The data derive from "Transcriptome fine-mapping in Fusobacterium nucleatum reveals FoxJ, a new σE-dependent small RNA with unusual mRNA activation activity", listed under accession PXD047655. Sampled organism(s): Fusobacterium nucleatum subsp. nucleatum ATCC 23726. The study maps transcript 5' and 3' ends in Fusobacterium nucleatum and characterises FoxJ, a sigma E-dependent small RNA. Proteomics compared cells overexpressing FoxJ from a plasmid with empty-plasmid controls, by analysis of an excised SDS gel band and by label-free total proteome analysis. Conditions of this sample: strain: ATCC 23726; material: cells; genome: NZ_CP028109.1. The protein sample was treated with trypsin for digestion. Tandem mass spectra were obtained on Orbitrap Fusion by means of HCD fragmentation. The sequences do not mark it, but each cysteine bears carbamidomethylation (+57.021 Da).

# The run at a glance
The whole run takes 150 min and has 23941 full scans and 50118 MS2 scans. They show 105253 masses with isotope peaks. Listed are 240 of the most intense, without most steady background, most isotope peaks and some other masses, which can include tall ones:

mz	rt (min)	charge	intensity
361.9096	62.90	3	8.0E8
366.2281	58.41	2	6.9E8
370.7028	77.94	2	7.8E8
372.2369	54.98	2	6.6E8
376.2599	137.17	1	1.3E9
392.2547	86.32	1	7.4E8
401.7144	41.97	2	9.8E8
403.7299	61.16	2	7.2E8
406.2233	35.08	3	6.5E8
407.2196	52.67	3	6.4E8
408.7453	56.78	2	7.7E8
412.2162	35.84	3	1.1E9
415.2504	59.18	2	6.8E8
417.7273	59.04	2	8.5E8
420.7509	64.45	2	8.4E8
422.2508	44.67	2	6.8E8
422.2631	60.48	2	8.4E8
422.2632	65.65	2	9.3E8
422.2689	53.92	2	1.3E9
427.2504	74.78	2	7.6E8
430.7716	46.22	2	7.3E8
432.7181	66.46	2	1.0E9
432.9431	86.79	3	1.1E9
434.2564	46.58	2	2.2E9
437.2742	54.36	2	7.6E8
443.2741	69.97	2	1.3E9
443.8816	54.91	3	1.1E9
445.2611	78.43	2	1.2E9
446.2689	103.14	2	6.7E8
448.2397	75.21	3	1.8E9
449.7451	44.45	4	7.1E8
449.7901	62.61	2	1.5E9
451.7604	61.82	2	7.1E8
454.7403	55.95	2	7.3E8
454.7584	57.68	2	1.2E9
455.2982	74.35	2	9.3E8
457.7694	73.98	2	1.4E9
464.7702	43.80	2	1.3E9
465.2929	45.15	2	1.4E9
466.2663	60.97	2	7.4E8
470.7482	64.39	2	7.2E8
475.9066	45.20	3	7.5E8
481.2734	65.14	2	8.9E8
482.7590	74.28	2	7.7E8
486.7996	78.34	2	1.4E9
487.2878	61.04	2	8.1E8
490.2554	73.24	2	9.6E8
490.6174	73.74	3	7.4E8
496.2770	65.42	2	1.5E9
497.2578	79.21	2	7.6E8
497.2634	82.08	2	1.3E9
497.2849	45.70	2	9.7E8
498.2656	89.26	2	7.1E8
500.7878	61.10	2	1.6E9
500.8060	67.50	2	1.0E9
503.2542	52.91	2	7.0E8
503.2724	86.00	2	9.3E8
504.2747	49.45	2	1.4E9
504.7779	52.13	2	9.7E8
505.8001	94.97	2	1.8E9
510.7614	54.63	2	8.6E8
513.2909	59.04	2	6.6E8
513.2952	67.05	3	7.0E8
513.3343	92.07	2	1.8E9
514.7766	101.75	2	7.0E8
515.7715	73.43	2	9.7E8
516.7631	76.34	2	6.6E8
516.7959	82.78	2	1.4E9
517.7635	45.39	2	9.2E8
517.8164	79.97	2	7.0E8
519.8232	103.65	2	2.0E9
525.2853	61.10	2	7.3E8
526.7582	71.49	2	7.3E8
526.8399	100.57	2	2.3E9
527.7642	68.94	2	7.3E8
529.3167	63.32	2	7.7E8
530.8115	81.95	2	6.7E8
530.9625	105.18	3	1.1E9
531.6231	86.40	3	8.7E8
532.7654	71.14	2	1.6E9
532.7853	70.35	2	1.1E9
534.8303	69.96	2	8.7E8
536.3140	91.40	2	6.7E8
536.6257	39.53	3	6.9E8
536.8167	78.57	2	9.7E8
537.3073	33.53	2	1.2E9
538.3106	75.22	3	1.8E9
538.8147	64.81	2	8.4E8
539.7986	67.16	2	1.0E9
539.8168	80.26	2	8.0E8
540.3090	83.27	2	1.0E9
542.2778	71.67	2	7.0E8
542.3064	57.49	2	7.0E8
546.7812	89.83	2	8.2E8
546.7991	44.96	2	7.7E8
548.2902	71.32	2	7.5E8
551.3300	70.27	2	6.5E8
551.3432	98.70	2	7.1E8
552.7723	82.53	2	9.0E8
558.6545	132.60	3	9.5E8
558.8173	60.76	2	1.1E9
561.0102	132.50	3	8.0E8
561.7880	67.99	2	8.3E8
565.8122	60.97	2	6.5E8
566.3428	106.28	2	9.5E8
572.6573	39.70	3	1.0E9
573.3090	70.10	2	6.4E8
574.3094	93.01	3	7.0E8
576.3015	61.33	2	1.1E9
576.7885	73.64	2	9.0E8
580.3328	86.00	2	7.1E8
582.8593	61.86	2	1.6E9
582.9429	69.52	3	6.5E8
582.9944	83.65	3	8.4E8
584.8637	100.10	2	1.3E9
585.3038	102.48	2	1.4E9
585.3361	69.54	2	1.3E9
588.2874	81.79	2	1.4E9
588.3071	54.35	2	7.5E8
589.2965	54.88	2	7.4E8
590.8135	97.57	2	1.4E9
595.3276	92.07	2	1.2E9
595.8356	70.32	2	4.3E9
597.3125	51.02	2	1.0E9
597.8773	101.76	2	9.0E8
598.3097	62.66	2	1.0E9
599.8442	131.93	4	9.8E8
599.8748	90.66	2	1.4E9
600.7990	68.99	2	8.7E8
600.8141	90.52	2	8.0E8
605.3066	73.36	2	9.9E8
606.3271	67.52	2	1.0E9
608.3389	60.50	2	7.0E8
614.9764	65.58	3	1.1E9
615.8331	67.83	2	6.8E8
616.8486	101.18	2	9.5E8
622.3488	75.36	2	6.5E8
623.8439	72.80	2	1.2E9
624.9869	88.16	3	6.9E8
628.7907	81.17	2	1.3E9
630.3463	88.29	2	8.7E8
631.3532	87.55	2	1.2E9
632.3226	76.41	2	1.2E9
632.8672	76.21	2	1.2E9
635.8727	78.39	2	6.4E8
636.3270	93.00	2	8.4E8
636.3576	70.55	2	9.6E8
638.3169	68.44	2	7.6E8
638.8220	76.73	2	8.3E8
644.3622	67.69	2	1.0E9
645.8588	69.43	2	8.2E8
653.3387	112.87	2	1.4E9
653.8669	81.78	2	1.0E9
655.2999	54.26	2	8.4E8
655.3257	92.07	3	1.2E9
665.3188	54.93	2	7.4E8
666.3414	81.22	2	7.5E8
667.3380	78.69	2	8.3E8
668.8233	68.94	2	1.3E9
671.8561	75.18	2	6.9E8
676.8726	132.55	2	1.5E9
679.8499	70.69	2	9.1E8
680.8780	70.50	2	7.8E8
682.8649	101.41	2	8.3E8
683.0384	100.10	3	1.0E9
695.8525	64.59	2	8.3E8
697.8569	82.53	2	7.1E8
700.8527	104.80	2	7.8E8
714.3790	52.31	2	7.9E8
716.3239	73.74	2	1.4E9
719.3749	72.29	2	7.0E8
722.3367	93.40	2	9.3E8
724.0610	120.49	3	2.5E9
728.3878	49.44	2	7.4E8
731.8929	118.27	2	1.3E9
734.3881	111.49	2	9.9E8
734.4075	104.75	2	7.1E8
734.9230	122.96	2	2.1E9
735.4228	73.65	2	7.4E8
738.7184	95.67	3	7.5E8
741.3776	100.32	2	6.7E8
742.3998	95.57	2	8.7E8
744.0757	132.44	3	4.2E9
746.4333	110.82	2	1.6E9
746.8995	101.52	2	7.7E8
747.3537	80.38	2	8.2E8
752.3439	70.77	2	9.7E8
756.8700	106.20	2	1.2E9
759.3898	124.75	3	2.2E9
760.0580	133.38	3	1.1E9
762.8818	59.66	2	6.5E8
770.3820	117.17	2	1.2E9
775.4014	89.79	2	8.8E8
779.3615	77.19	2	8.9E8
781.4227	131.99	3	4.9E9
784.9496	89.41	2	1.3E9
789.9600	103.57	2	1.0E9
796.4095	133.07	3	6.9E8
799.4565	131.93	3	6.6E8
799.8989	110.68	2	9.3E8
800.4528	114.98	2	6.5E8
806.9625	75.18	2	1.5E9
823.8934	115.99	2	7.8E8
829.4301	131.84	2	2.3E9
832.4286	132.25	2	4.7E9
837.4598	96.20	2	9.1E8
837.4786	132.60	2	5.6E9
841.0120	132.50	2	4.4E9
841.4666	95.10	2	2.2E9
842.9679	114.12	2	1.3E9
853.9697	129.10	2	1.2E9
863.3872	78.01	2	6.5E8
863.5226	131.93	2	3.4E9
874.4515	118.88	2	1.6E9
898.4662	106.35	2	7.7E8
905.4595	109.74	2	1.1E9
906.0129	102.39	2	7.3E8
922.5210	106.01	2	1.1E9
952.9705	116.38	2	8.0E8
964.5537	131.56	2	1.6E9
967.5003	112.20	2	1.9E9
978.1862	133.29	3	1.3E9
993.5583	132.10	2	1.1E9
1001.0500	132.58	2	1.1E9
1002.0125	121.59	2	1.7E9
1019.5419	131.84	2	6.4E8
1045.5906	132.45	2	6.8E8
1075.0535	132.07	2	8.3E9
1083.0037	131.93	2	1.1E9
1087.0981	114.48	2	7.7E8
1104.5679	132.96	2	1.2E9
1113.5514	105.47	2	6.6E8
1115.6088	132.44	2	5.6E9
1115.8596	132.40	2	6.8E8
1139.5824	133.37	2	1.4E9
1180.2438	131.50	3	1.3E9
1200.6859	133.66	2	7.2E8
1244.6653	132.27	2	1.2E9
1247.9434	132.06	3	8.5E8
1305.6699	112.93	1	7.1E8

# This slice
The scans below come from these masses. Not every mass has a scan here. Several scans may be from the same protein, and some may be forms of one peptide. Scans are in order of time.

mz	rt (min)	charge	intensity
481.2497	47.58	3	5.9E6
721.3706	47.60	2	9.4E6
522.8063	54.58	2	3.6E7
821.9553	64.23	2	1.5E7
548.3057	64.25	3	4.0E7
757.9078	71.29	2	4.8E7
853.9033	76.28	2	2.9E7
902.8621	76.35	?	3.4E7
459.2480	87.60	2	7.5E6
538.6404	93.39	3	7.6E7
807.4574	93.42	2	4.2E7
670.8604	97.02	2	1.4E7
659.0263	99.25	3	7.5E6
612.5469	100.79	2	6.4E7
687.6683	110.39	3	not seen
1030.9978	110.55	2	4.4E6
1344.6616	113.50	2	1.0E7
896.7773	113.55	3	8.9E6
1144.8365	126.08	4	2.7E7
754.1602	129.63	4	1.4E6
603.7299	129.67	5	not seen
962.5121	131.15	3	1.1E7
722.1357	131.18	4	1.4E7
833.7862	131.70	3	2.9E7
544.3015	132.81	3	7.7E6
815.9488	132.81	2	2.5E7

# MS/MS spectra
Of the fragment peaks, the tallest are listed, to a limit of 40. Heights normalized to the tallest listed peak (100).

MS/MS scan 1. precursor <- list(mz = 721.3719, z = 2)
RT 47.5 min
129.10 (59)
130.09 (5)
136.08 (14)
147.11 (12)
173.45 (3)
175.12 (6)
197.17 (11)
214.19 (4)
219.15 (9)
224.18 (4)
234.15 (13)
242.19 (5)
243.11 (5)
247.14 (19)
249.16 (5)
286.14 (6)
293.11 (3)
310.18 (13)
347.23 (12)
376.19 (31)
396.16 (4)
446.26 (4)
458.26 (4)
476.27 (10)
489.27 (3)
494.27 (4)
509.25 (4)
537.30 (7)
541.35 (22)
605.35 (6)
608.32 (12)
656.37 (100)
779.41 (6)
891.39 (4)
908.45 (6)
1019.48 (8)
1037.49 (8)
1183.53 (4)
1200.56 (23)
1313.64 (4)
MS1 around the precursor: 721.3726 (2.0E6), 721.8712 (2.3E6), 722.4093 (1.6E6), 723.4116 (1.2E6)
Assignments:
y1 +K: 147.11
y2 +Y: 310.18
y4 +NL: 537.30
y6 +NQ: 779.41
y7 +E: 908.45
y8 +E: 1037.49
y9 +Y: 1200.56
y10 +I: 1313.64
b2 +KI: 242.19
b8: 1019.48
y1-18: 129.10
y1-17: 130.09
y9-17: 1183.53
b2-18: 224.18
a2: 214.19
immonium Y: 136.08
Best candidate: KIYEENQNLYK
Estimated confidence: very strong, 99%
Source protein: peptidylprolyl isomerase (HMPREF0397_1431, D5RDZ6)

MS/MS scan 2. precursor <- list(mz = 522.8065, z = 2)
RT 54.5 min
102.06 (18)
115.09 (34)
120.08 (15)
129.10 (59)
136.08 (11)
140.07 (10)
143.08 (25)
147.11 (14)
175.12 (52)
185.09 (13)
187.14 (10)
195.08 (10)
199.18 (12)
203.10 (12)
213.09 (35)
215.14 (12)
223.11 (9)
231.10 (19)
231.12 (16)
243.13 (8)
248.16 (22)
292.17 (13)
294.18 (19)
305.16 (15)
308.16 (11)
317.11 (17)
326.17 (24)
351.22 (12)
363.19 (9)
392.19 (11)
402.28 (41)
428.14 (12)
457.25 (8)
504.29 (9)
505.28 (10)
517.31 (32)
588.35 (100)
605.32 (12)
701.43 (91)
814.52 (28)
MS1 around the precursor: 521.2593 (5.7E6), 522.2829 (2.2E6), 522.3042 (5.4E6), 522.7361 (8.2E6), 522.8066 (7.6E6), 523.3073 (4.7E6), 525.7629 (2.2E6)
Assignments:
y1 +R: 175.12
y3 +VK: 402.28
y4 +D: 517.31
y5 +A: 588.35
y6 +L: 701.43
y6(2+): 351.22
y7 +I: 814.52
b2 +ET: 231.10
b2-18: 213.09
b3-18: 326.17
a1: 102.06
a2: 203.10
TI-28 internal: 187.14
TI internal: 215.14
Best candidate: ETILADVKR
Estimated confidence: very strong, 99%
Source protein: peptidylprolyl isomerase (HMPREF0397_1431, D5RDZ6)

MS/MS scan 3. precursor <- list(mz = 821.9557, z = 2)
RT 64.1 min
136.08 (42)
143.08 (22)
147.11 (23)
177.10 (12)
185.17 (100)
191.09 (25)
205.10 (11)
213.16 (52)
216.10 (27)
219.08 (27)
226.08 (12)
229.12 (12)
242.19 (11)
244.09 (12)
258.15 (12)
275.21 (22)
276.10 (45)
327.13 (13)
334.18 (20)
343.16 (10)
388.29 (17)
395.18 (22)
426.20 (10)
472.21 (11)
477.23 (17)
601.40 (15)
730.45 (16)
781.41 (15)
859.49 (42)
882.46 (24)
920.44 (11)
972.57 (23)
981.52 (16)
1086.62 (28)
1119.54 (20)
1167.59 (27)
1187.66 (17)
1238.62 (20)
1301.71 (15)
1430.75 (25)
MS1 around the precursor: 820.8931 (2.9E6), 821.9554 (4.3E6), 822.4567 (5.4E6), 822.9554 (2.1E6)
Assignments:
y1 +K: 147.11
y2 +K: 275.21
y3 +L: 388.29
y5 +NV: 601.40
y6 +E: 730.45
y7 +E: 859.49
y8 +I: 972.57
y9 +N: 1086.62
y10 +T: 1187.66
y11 +N: 1301.71
y12 +E: 1430.75
b2 +IV: 213.16
a2: 185.17
NT internal: 216.10
EN-18 internal: 226.08
VE internal: 229.12
LK internal: 242.19
EN internal: 244.09
VEN internal: 343.16
EENV internal: 472.21
Best candidate: IVENTNIEENVLKK
Estimated confidence: very strong, 99%
Source protein: peptidylprolyl isomerase (HMPREF0397_1431, D5RDZ6)

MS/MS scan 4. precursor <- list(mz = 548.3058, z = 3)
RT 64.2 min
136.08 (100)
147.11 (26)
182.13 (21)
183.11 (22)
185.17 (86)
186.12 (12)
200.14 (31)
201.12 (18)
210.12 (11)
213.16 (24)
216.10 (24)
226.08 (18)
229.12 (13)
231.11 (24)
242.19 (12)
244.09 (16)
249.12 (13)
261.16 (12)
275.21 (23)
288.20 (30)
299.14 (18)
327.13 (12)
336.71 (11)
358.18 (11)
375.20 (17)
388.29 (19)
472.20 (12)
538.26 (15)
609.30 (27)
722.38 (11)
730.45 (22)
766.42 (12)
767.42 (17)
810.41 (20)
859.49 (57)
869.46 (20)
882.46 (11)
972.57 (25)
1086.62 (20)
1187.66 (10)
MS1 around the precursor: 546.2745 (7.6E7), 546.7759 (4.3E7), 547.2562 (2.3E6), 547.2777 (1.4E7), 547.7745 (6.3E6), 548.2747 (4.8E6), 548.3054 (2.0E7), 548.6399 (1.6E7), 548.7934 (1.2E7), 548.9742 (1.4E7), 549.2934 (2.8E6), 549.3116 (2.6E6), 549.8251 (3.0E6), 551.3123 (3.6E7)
Same neutral mass as scan 3, at another charge and at about the same time. The peaks in common include that scan's y1, y2, y3, y6, y7, y8, y9 and y10.
Assignments:
y1 +K: 147.11
y2 +K: 275.21
y3 +L: 388.29
y6 +ENV: 730.45
y7 +E: 859.49
y8 +I: 972.57
y9 +N: 1086.62
y10 +T: 1187.66
b2 +IV: 213.16
a2: 185.17
EENV internal: 472.20
Best candidate: IVENTNIEENVLKK
Estimated confidence: very strong, 99%
Source protein: peptidylprolyl isomerase (HMPREF0397_1431, D5RDZ6)
Probable second peptide in the scan: QVFLAYNNK (2+), giving y2 261.16, b3 375.20, y4 538.26, y5 609.30, b6 722.38, y7 869.46

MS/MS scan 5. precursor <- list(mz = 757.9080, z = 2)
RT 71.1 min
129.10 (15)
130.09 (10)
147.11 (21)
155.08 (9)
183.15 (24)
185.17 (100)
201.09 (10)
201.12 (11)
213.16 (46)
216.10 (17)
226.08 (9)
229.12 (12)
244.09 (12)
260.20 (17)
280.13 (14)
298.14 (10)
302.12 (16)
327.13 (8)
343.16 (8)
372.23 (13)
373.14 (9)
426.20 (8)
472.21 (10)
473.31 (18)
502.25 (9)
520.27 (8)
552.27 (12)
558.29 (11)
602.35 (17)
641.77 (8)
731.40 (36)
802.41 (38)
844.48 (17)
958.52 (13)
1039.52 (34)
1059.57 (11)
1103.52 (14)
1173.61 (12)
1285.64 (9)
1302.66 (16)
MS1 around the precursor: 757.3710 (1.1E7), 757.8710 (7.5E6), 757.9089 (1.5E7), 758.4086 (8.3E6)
Against scan 4, this peptide measures about 128.09 Da lighter. The peaks in common include that scan's b2 and y1. Moved by the same mass: scan 4's y3 to 260.20 (y2 here), y6 to 602.35 (y5 here), y7 to 731.40 (y6 here), y8 to 844.48 (y7 here), y9 to 958.52 (y8 here).
Assignments:
y1 +K: 147.11
y2 +L: 260.20
y4 +NV: 473.31
y5 +E: 602.35
y6 +E: 731.40
y7 +I: 844.48
y8 +N: 958.52
y9 +T: 1059.57
y10 +N: 1173.61
y11 +E: 1302.66
b2 +IV: 213.16
y1-18: 129.10
y1-17: 130.09
y11-17: 1285.64
a2: 185.17
VE-28 internal: 201.12
NT internal: 216.10
EN-18 internal: 226.08
VE internal: 229.12
EN internal: 244.09
VEN internal: 343.16
EEN internal: 373.14
EENV internal: 472.21
Best candidate: IVENTNIEENVLK
Estimated confidence: very strong, 99%
Source protein: peptidylprolyl isomerase (HMPREF0397_1431, D5RDZ6)
Probable second peptide in the scan: EAPLPGM[Oxidation]PFGEGPAK (2+), giving b2 201.09, b3 298.14, y4 372.23, y6 558.29, y8 802.41, y11 1103.52

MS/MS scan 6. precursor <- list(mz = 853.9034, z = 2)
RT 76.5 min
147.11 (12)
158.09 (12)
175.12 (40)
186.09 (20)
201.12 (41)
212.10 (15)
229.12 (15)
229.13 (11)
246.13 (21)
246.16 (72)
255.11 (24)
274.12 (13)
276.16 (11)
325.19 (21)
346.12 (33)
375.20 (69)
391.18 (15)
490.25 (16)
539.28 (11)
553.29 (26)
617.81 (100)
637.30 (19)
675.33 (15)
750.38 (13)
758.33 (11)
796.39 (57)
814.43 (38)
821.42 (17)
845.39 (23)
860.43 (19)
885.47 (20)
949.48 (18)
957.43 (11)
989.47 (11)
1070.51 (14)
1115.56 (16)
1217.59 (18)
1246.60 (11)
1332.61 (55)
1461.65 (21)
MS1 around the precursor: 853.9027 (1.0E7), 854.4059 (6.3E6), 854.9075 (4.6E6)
Assignments:
y1 +R: 175.12
y2 +A: 246.16
y3 +E: 375.20
y5 +FD: 637.30
y6 +I: 750.38
y7 +A: 821.42
y8 +Q: 949.48
y9(2+) +R: 553.29
y10(2+) +E: 617.81
y11(2+) +D: 675.33
y13(2+) +IE: 796.39
b2 +DI: 229.12
b6: 758.33
b8 +QA: 957.43
b9 +I: 1070.51
b10 +F: 1217.59
b11 +D: 1332.61
b12 +E: 1461.65
y1-17: 158.09
y2-17: 229.13
a2: 201.12
p-17(2+): 845.39
Best candidate: DIEDERQAIFDEAR
Estimated confidence: very strong, 99%
Source protein: peptidylprolyl isomerase (HMPREF0397_1431, D5RDZ6)
Probable second peptide in the scan: GQCLMTEAPNIVDEK (2+), giving y1 147.11, b2 186.09, y2 276.16, b3 346.12, y3 391.18, y4 490.25, y7 814.43, y8 885.47, y10 1115.56, y11 1246.60

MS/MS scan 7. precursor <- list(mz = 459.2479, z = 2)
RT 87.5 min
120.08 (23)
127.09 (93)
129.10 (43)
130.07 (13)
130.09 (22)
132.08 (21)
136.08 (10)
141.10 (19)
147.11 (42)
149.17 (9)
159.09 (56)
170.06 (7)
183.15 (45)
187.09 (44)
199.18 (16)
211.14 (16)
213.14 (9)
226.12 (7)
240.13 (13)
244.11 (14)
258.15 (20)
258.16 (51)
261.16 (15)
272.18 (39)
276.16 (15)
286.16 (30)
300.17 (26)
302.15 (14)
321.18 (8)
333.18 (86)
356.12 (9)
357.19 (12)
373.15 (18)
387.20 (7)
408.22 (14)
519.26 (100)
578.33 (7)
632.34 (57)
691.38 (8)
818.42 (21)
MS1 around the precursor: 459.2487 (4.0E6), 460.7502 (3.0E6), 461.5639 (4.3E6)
Assignments:
y1 +K: 147.11
y2 +E: 276.16
y3 +G: 333.18
y4 +W: 519.26
y5 +I: 632.34
y6 +W: 818.42
b2 +VW: 286.16
y1-18: 129.10
y1-17: 130.09
y2-18: 258.15
a2: 258.16
WG internal: 244.11
WI-28 internal: 272.18
WI internal: 300.17
IWG internal: 357.19
WGE internal: 373.15
immonium W: 159.09
Best candidate: VWIWGEK
Estimated confidence: very strong, 99%
Source protein: Lipid-A-disaccharide synthase (lpxB, D5RAK6)

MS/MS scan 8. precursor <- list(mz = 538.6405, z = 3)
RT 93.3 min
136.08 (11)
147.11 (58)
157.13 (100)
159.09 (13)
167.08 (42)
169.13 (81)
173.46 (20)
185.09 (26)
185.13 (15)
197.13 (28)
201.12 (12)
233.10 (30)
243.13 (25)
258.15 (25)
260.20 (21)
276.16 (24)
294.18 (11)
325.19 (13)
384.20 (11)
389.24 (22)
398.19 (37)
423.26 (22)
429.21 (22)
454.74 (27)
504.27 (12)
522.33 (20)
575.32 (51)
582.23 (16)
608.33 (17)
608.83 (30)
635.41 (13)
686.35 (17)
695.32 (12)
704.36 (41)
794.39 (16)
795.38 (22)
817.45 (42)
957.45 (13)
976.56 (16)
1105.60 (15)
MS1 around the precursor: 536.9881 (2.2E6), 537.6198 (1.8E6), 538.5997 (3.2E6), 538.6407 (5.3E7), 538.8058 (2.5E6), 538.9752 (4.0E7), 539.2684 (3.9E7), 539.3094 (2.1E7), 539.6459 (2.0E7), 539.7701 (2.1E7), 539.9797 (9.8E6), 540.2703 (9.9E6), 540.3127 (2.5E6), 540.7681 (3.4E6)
Assignments:
y1 +K: 147.11
y2 +L: 260.20
y3 +Y: 423.26
y4 +V: 522.33
y5 +I: 635.41
y8 +GFH: 976.56
y9 +E: 1105.60
b2 +AI: 185.13
y10-18(2+): 608.33
y10-17(2+): 608.83
a2: 157.13
PVQ internal: 325.19
immonium Y: 136.08
Best candidate: AIPVQEGFHIVYLK
Estimated confidence: very strong, 99%
Source protein: peptidylprolyl isomerase (HMPREF0397_1431, D5RDZ6)

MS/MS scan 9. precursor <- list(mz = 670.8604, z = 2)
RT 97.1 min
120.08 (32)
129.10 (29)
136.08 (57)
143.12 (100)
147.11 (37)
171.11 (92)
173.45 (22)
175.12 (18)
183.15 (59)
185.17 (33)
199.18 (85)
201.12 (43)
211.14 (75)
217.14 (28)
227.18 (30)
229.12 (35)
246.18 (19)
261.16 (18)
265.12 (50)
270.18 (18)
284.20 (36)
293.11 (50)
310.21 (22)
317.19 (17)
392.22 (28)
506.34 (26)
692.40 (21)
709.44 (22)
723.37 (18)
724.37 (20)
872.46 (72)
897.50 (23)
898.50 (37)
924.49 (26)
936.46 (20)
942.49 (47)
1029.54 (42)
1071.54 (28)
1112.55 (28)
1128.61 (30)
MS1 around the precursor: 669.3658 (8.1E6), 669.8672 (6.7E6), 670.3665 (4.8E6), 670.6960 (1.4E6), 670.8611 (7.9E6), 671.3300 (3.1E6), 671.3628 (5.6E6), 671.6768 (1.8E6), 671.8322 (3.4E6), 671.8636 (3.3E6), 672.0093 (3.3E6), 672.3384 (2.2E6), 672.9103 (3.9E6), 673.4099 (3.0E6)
Assignments:
y1 +K: 147.11
y2 +V: 246.18
y4 +FL: 506.34
y6 +AD: 692.40
y8 +SY: 942.49
y9 +E: 1071.54
b2 +AV: 171.11
b3 +V: 270.18
y1-18: 129.10
y8-18: 924.49
a2: 143.12
immonium F: 120.08
immonium Y: 136.08
Best candidate: AVVESYADFLVK
Estimated confidence: very strong, 99%
Source protein: Lipid-A-disaccharide synthase (lpxB, D5RAK6)

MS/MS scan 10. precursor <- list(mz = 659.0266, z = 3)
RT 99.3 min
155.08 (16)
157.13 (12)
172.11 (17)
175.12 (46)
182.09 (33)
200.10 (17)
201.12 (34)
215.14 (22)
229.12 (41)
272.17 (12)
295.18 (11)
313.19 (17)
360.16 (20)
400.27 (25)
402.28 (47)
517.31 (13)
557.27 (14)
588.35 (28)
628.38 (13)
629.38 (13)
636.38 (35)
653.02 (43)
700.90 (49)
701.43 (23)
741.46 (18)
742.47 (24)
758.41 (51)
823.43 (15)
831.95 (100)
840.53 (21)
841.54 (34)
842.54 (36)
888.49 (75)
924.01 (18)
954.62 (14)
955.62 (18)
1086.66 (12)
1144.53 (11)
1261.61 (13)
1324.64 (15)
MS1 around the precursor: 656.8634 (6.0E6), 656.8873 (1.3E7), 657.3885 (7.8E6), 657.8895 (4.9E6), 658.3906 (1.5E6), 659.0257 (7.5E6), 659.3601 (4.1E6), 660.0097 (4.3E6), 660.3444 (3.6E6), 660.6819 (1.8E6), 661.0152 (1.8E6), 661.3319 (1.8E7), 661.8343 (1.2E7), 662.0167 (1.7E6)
Compared with scan 2, this peptide measures about 930.46 Da heavier. The peaks in common include that scan's y1, y3, y4, y5 and y6.
Assignments:
y1 +R: 175.12
y3 +VK: 402.28
y4 +D: 517.31
y5 +A: 588.35
y6 +L: 701.43
y11(2+): 636.38
y12(2+) +E: 700.90
y13(2+) +D: 758.41
y14(2+) +F: 831.95
y15(2+) +I: 888.49
y16(2+) +A: 924.01
b2 +QA: 200.10
b3 +I: 313.19
y14-17(2+): 823.43
b2-18: 182.09
b3-18: 295.18
b5-18: 557.27
b10-17: 1144.53
a2: 172.11
p-18(3+): 653.02
TI internal: 215.14
Best candidate: QAIFDEARETILADVKR
Estimated confidence: very strong, 99%
Source protein: peptidylprolyl isomerase (HMPREF0397_1431, D5RDZ6)

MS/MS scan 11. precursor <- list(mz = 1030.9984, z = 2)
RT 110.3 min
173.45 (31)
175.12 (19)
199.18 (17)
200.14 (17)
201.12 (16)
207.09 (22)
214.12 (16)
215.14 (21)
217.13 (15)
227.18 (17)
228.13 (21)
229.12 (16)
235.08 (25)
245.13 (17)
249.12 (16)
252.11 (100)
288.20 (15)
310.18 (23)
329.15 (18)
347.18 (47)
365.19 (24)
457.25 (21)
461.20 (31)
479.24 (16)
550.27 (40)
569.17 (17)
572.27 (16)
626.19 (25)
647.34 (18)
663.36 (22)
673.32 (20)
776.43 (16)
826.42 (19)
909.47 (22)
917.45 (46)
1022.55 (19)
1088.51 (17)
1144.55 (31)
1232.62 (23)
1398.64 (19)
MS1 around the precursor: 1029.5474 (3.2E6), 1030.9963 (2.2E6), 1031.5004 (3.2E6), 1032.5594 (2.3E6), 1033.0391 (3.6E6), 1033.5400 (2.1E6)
Assignments:
y2 +YK: 310.18
y3 +F: 457.25
y4 +D: 572.27
y5 +T: 673.32
y7 +PF: 917.45
y9 +GN: 1088.51
y11 +YF: 1398.64
b2 +HN: 252.11
b3 +I: 365.19
b4 +N: 479.24
b5 +A: 550.27
b6 +I: 663.36
b7 +Y: 826.42
b10 +FGN: 1144.55
b2-17: 235.08
b3-18: 347.18
NI-28 internal: 200.14
PF-28 internal: 217.13
NI internal: 228.13
PF internal: 245.13
FT internal: 249.12
PFTD internal: 461.20
Best candidate: HNINAIYFGNPFTDFYK
Estimated confidence: very strong, 99%
Source protein: Lipid-A-disaccharide synthase (lpxB, D5RAK6)

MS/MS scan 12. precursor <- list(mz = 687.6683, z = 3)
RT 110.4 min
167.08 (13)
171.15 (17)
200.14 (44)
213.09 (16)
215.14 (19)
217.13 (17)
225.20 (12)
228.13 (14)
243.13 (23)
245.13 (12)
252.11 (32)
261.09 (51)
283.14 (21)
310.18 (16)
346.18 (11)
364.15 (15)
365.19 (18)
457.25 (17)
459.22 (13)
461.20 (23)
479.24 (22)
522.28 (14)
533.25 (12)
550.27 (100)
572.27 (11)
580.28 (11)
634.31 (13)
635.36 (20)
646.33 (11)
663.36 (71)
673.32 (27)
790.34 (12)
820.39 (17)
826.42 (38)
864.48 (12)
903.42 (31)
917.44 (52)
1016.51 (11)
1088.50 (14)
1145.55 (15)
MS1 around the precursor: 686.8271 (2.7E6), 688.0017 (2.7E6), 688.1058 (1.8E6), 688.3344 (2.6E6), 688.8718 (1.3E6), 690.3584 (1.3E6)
Same neutral mass as scan 11, at another charge and at about the same time. Shared peaks include scan 11's b6, b7, y2, y3, y4, y5, y7 and y9.
Assignments:
y2 +YK: 310.18
y3 +F: 457.25
y4 +D: 572.27
y5 +T: 673.32
y6 +F: 820.39
y7 +P: 917.44
y7(2+): 459.22
y9 +GN: 1088.50
b2 +HN: 252.11
b3 +I: 365.19
b4 +N: 479.24
b5 +A: 550.27
b6 +I: 663.36
b7 +Y: 826.42
b5-17: 533.25
b6-17: 646.33
a5: 522.28
a6: 635.36
NI-28 internal: 200.14
PF-28 internal: 217.13
NI internal: 228.13
PF internal: 245.13
PFT internal: 346.18
FTD internal: 364.15
PFTD internal: 461.20
Best candidate: HNINAIYFGNPFTDFYK
Estimated confidence: very strong, 99%
Source protein: Lipid-A-disaccharide synthase (lpxB, D5RAK6)

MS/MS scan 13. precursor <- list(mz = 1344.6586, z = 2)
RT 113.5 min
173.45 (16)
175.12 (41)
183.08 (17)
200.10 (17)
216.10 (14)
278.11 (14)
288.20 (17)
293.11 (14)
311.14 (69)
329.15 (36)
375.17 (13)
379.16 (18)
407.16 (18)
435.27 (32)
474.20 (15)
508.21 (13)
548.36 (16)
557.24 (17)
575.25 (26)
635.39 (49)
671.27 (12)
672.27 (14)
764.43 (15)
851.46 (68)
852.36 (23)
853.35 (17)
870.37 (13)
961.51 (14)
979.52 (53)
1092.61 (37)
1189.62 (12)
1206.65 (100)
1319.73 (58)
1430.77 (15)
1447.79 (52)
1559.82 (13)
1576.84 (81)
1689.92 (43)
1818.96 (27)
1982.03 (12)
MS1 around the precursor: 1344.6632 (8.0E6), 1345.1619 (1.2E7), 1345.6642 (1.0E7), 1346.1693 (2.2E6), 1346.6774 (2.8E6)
Assignments:
y1 +R: 175.12
y2 +I: 288.20
y3 +F: 435.27
y4 +L: 548.36
y5 +S: 635.39
y6 +E: 764.43
y7 +S: 851.46
y8 +Q: 979.52
y9 +L: 1092.61
y10 +N: 1206.65
y11 +L: 1319.73
y12 +Q: 1447.79
y13 +E: 1576.84
y14 +I: 1689.92
y15 +E: 1818.96
y16 +Y: 1982.03
b3 +EAQ: 329.15
b7: 870.37
y8-18: 961.51
y10-17: 1189.62
y12-17: 1430.77
y13-17: 1559.82
b2-18: 183.08
b3-18: 311.14
b4-18: 474.20
b5-18: 575.25
b7-18: 852.36
AQ internal: 200.10
TN internal: 216.10
NY internal: 278.11
YE internal: 293.11
YTN internal: 379.16
NYE internal: 407.16
TNYE internal: 508.21
Best candidate: EAQYTNYEIEQLNLQSESLFIR
Estimated confidence: very strong, 99%
Source protein: peptidylprolyl isomerase (HMPREF0397_1431, D5RDZ6)

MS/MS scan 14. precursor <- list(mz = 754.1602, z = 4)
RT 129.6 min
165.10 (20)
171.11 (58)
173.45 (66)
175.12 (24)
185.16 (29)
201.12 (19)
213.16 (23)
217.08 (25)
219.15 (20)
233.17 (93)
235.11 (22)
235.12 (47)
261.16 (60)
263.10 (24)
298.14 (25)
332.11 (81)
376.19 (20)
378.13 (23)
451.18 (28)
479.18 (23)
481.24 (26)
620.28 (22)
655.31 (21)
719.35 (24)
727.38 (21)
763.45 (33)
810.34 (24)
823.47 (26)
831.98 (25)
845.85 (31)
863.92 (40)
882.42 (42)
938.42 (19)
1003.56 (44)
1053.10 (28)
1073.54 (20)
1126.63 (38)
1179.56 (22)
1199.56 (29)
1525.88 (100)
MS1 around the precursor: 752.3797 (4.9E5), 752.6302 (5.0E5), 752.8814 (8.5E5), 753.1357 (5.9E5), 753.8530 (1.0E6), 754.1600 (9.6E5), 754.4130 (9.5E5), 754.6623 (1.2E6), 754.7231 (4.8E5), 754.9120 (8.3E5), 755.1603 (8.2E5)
Assignments:
y13: 1525.88
y13(2+): 763.45
y14(2+) +H: 831.98
y17(2+) +TEI: 1003.56
y18(2+) +V: 1053.10
y19(2+) +F: 1126.63
b2 +AV: 171.11
TDD internal: 332.11
DFL internal: 376.19
DDF internal: 378.13
TDDF internal: 479.18
TEIH internal: 481.24
Best candidate: AVTDDFLFVTEIHPALVEEILKEEKK
Estimated confidence: weak, 60%
Source protein: peptidylprolyl isomerase (HMPREF0397_1431, D5RDZ6), if the peptide is right

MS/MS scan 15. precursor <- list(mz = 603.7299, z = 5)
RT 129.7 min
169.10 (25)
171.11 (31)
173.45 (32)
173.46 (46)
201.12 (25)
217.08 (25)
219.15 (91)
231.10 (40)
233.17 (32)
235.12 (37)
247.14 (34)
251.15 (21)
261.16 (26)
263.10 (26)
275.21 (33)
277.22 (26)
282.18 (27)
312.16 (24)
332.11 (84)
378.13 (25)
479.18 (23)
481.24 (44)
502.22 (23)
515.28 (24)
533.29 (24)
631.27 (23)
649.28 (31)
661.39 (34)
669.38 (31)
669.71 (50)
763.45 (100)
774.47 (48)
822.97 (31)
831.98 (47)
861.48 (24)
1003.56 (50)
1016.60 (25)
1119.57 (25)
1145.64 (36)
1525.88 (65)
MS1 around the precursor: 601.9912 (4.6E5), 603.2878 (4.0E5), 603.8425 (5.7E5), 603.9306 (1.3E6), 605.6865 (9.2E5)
Assignments:
y2 +KK: 275.21
y4 +EE: 533.29
y5 +K: 661.39
y6 +L: 774.47
y8 +EI: 1016.60
y9 +E: 1145.64
y13: 1525.88
y13(2+): 763.45
y14(2+) +H: 831.98
y17(2+) +TEI: 1003.56
y17(3+): 669.38
b2 +AV: 171.11
b5 +TDD: 502.22
b6 +F: 649.28
y4-18: 515.28
y14-18(2+): 822.97
b6-18: 631.27
PA internal: 169.10
VT internal: 201.12
TD internal: 217.08
FV-28 internal: 219.15
TE internal: 231.10
FL-28 internal: 233.17
HP internal: 235.12
FV internal: 247.14
IH internal: 251.15
FL internal: 261.16
DF internal: 263.10
PAL internal: 282.18
TDD internal: 332.11
DDF internal: 378.13
TDDF internal: 479.18
TEIH internal: 481.24
y17(3+) M+1: 669.71
Best candidate: AVTDDFLFVTEIHPALVEEILKEEKK picked at isotope +1
Estimated confidence: strong, 90%
Source protein: peptidylprolyl isomerase (HMPREF0397_1431, D5RDZ6)

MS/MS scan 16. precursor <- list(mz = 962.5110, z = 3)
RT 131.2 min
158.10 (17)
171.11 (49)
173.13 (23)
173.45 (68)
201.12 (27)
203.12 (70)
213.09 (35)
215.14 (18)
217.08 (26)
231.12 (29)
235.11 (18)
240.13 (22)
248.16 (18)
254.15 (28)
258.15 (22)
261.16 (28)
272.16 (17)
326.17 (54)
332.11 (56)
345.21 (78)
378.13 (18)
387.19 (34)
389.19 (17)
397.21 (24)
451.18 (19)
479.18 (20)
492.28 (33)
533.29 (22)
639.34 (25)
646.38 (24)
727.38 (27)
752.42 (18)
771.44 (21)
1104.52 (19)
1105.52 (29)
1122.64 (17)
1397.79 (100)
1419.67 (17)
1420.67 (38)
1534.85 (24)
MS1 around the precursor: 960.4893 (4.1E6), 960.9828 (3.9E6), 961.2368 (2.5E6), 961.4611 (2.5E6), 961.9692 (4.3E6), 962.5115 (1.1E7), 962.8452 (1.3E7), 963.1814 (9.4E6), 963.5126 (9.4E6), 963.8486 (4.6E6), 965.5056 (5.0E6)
Assignments:
y4: 533.29
y5 +L: 646.38
y12: 1397.79
y13 +H: 1534.85
b2 +AV: 171.11
b3 +T: 272.16
b4 +D: 387.19
y2-18: 258.15
b3-18: 254.15
TDD internal: 332.11
DDF internal: 378.13
TDDF internal: 479.18
PALVEE internal: 639.34
Best candidate: AVTDDFLFVTEIHPALVEEILKEEK
Estimated confidence: strong, 90%
Source protein: peptidylprolyl isomerase (HMPREF0397_1431, D5RDZ6)
Probable second peptide in the scan: MVGTLSDIACFSFFPTK (2+), giving b2 231.12, y2 248.16, y3 345.21, b4 389.19, y4 492.28, y9 1104.52, y12 1419.67

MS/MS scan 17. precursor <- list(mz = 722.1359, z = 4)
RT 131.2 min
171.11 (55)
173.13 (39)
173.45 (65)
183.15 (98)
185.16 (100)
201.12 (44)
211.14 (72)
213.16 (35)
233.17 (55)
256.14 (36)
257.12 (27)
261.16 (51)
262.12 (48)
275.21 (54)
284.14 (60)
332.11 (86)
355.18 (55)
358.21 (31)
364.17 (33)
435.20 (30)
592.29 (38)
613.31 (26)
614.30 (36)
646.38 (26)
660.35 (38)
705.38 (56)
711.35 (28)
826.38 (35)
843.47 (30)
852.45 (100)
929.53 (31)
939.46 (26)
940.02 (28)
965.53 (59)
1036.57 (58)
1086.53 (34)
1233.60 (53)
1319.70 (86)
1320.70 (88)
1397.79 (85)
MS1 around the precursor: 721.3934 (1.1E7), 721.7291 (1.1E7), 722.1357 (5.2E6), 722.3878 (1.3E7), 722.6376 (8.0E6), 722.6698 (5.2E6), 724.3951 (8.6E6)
Same neutral mass as scan 16, at another charge and at about the same time. Recurring here: that scan's b2, y5 and y12.
Assignments:
y5: 646.38
y12: 1397.79
b2 +AV: 171.11
Best candidate: AVTDDFLFVTEIHPALVEEILKEEK
Estimated confidence: weak, 60%
Source protein: peptidylprolyl isomerase (HMPREF0397_1431, D5RDZ6), if the peptide is right

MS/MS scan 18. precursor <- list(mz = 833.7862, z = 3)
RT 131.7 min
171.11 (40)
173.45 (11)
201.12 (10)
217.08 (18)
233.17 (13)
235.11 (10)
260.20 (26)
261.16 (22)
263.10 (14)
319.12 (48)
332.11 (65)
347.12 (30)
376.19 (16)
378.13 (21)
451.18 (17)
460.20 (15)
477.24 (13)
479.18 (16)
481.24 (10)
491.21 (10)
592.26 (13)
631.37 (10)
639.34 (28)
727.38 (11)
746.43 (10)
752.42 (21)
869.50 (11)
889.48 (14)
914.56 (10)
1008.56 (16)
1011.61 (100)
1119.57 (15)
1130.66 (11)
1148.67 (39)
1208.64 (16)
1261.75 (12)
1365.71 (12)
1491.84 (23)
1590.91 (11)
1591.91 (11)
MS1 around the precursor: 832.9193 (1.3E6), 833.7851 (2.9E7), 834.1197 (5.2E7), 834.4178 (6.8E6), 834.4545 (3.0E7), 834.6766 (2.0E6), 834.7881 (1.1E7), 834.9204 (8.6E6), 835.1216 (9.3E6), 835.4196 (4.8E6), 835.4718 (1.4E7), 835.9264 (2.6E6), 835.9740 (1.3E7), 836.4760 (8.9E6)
Compared with scan 16, this peptide measures about 386.17 Da lighter. Recurring here: that scan's b2. Shifted by that mass: scan 16's y5 to 260.20 (y2 here), y12 to 1011.61 (y9 here), y13 to 1148.67 (y10 here).
Assignments:
y2 +LK: 260.20
y5 +EEI: 631.37
y8 +ALV: 914.56
y9 +P: 1011.61
y10 +H: 1148.67
y11 +I: 1261.75
y13 +TE: 1491.84
y13(2+): 746.43
y14 +V: 1590.91
y15(2+) +F: 869.50
b2 +AV: 171.11
y10-18: 1130.66
TDD internal: 332.11
DFL internal: 376.19
DDF internal: 378.13
FVTE internal: 477.24
TDDF internal: 479.18
TEIH internal: 481.24
DDFL internal: 491.21
PALVEE internal: 639.34
y14 M+1: 1591.91
Best candidate: AVTDDFLFVTEIHPALVEEILK
Estimated confidence: strong, 90%
Source protein: peptidylprolyl isomerase (HMPREF0397_1431, D5RDZ6)

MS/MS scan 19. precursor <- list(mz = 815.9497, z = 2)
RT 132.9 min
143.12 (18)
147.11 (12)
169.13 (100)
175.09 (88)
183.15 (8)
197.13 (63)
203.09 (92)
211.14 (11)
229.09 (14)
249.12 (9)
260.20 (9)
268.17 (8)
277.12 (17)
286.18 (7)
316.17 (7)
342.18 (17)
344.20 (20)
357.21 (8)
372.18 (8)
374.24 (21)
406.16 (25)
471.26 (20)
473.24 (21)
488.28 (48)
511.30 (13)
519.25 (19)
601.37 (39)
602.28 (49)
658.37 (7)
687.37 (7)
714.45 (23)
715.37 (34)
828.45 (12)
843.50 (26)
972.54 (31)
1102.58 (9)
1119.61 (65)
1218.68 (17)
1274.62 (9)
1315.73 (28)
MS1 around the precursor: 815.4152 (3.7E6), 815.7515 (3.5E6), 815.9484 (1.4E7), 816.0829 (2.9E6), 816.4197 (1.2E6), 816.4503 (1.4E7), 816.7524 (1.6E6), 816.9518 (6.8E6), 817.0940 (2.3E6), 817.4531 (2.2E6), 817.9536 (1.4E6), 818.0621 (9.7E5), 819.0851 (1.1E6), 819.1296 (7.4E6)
Assignments:
y1 +K: 147.11
y2 +L: 260.20
y3 +N: 374.24
y4 +N: 488.28
y5 +I: 601.37
y6 +I: 714.45
y7 +E: 843.50
y8 +E: 972.54
y9 +F: 1119.61
y10 +V: 1218.68
y11 +P: 1315.73
y11(2+): 658.37
b2 +AM: 203.09
b3 +L: 316.17
y3-17: 357.21
y4-17: 471.26
y9-17: 1102.58
a2: 175.09
PV-28 internal: 169.13
LP-28 internal: 183.15
PV internal: 197.13
LP internal: 211.14
NN internal: 229.09
FE-28 internal: 249.12
FE internal: 277.12
INN internal: 342.18
PVF internal: 344.20
EEI internal: 372.18
FEE internal: 406.16
PVFE internal: 473.24
FEEI internal: 519.25
PVFEE internal: 602.28
PVFEEI internal: 715.37
Best candidate: AMLPVFEEIINNLK
Estimated confidence: very strong, 99%
Source protein: Lipid-A-disaccharide synthase (lpxB, D5RAK6)

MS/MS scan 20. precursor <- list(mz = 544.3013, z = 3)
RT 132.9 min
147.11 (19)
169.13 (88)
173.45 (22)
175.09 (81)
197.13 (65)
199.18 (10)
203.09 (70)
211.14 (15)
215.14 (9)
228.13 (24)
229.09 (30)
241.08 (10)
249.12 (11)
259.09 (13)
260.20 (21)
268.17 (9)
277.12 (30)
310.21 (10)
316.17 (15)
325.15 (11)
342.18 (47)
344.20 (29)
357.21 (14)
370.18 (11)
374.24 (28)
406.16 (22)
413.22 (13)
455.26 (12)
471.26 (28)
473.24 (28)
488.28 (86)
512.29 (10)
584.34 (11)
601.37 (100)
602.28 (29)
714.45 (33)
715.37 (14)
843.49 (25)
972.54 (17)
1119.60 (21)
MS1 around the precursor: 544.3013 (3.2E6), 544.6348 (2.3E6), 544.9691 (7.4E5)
The same neutral mass as scan 19, in a different charge state and at about the same time. Shared peaks include that scan's y2, y3, y4, y5, y6, y7, y8 and y9.
Assignments:
y1 +K: 147.11
y2 +L: 260.20
y3 +N: 374.24
y4 +N: 488.28
y5 +I: 601.37
y6 +I: 714.45
y7 +E: 843.49
y8 +E: 972.54
y9 +F: 1119.60
b2 +AM: 203.09
b3 +L: 316.17
b4 +P: 413.22
b5 +V: 512.29
y3-17: 357.21
y4-17: 471.26
y5-17: 584.34
a2: 175.09
PV-28 internal: 169.13
PV internal: 197.13
LP internal: 211.14
IN internal: 228.13
NN internal: 229.09
EE-18 internal: 241.08
FE-28 internal: 249.12
EE internal: 259.09
FE internal: 277.12
LPV internal: 310.21
INN internal: 342.18
PVF internal: 344.20
FEE internal: 406.16
IINN internal: 455.26
PVFE internal: 473.24
PVFEE internal: 602.28
PVFEEI internal: 715.37
Best candidate: AMLPVFEEIINNLK
Estimated confidence: very strong, 99%
Source protein: Lipid-A-disaccharide synthase (lpxB, D5RAK6)

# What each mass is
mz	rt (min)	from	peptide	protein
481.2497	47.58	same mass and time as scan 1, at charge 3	KIYEENQNLYK	peptidylprolyl isomerase (D5RDZ6)
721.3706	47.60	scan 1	KIYEENQNLYK	peptidylprolyl isomerase (D5RDZ6)
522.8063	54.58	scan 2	ETILADVKR	peptidylprolyl isomerase (D5RDZ6)
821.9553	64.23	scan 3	IVENTNIEENVLKK	peptidylprolyl isomerase (D5RDZ6)
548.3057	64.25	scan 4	IVENTNIEENVLKK	peptidylprolyl isomerase (D5RDZ6)
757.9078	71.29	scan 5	IVENTNIEENVLK	peptidylprolyl isomerase (D5RDZ6)
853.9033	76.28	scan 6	DIEDERQAIFDEAR	peptidylprolyl isomerase (D5RDZ6)
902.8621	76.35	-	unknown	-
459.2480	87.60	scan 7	VWIWGEK	lpxB
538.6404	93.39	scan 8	AIPVQEGFHIVYLK	peptidylprolyl isomerase (D5RDZ6)
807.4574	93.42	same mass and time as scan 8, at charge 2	AIPVQEGFHIVYLK	peptidylprolyl isomerase (D5RDZ6)
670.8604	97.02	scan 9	AVVESYADFLVK	lpxB
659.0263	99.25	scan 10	QAIFDEARETILADVKR	peptidylprolyl isomerase (D5RDZ6)
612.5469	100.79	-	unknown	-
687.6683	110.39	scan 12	HNINAIYFGNPFTDFYK	lpxB
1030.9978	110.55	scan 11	HNINAIYFGNPFTDFYK	lpxB
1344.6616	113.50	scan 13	EAQYTNYEIEQLNLQSESLFIR	peptidylprolyl isomerase (D5RDZ6)
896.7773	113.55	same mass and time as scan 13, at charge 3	EAQYTNYEIEQLNLQSESLFIR	peptidylprolyl isomerase (D5RDZ6)
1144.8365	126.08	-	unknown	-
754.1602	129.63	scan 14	AVTDDFLFVTEIHPALVEEILKEEKK (uncertain)	peptidylprolyl isomerase (D5RDZ6), if the peptide is right
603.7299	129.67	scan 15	AVTDDFLFVTEIHPALVEEILKEEKK picked at isotope +1	peptidylprolyl isomerase (D5RDZ6)
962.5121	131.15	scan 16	AVTDDFLFVTEIHPALVEEILKEEK	peptidylprolyl isomerase (D5RDZ6)
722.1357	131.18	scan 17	AVTDDFLFVTEIHPALVEEILKEEK (uncertain)	peptidylprolyl isomerase (D5RDZ6), if the peptide is right
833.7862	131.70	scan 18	AVTDDFLFVTEIHPALVEEILK	peptidylprolyl isomerase (D5RDZ6)
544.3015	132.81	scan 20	AMLPVFEEIINNLK	lpxB
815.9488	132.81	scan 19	AMLPVFEEIINNLK	lpxB

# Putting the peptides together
- Scans 1, 2, 3, 4, 5, 6, 8, 10, 13, 15, 16 and 18: 11 peptides of peptidylprolyl isomerase (HMPREF0397_1431, D5RDZ6). These scans cover residues 17-38, 48-71, 117-142 and 149-185 of its 227 residues. Scans 14 and 17 may belong here too.
- Scans 7, 9, 11, 12, 19 and 20: 4 peptides of Lipid-A-disaccharide synthase (lpxB, D5RAK6). These scans cover residues 121-127, 152-168, 190-203 and 342-353 of its 356 residues.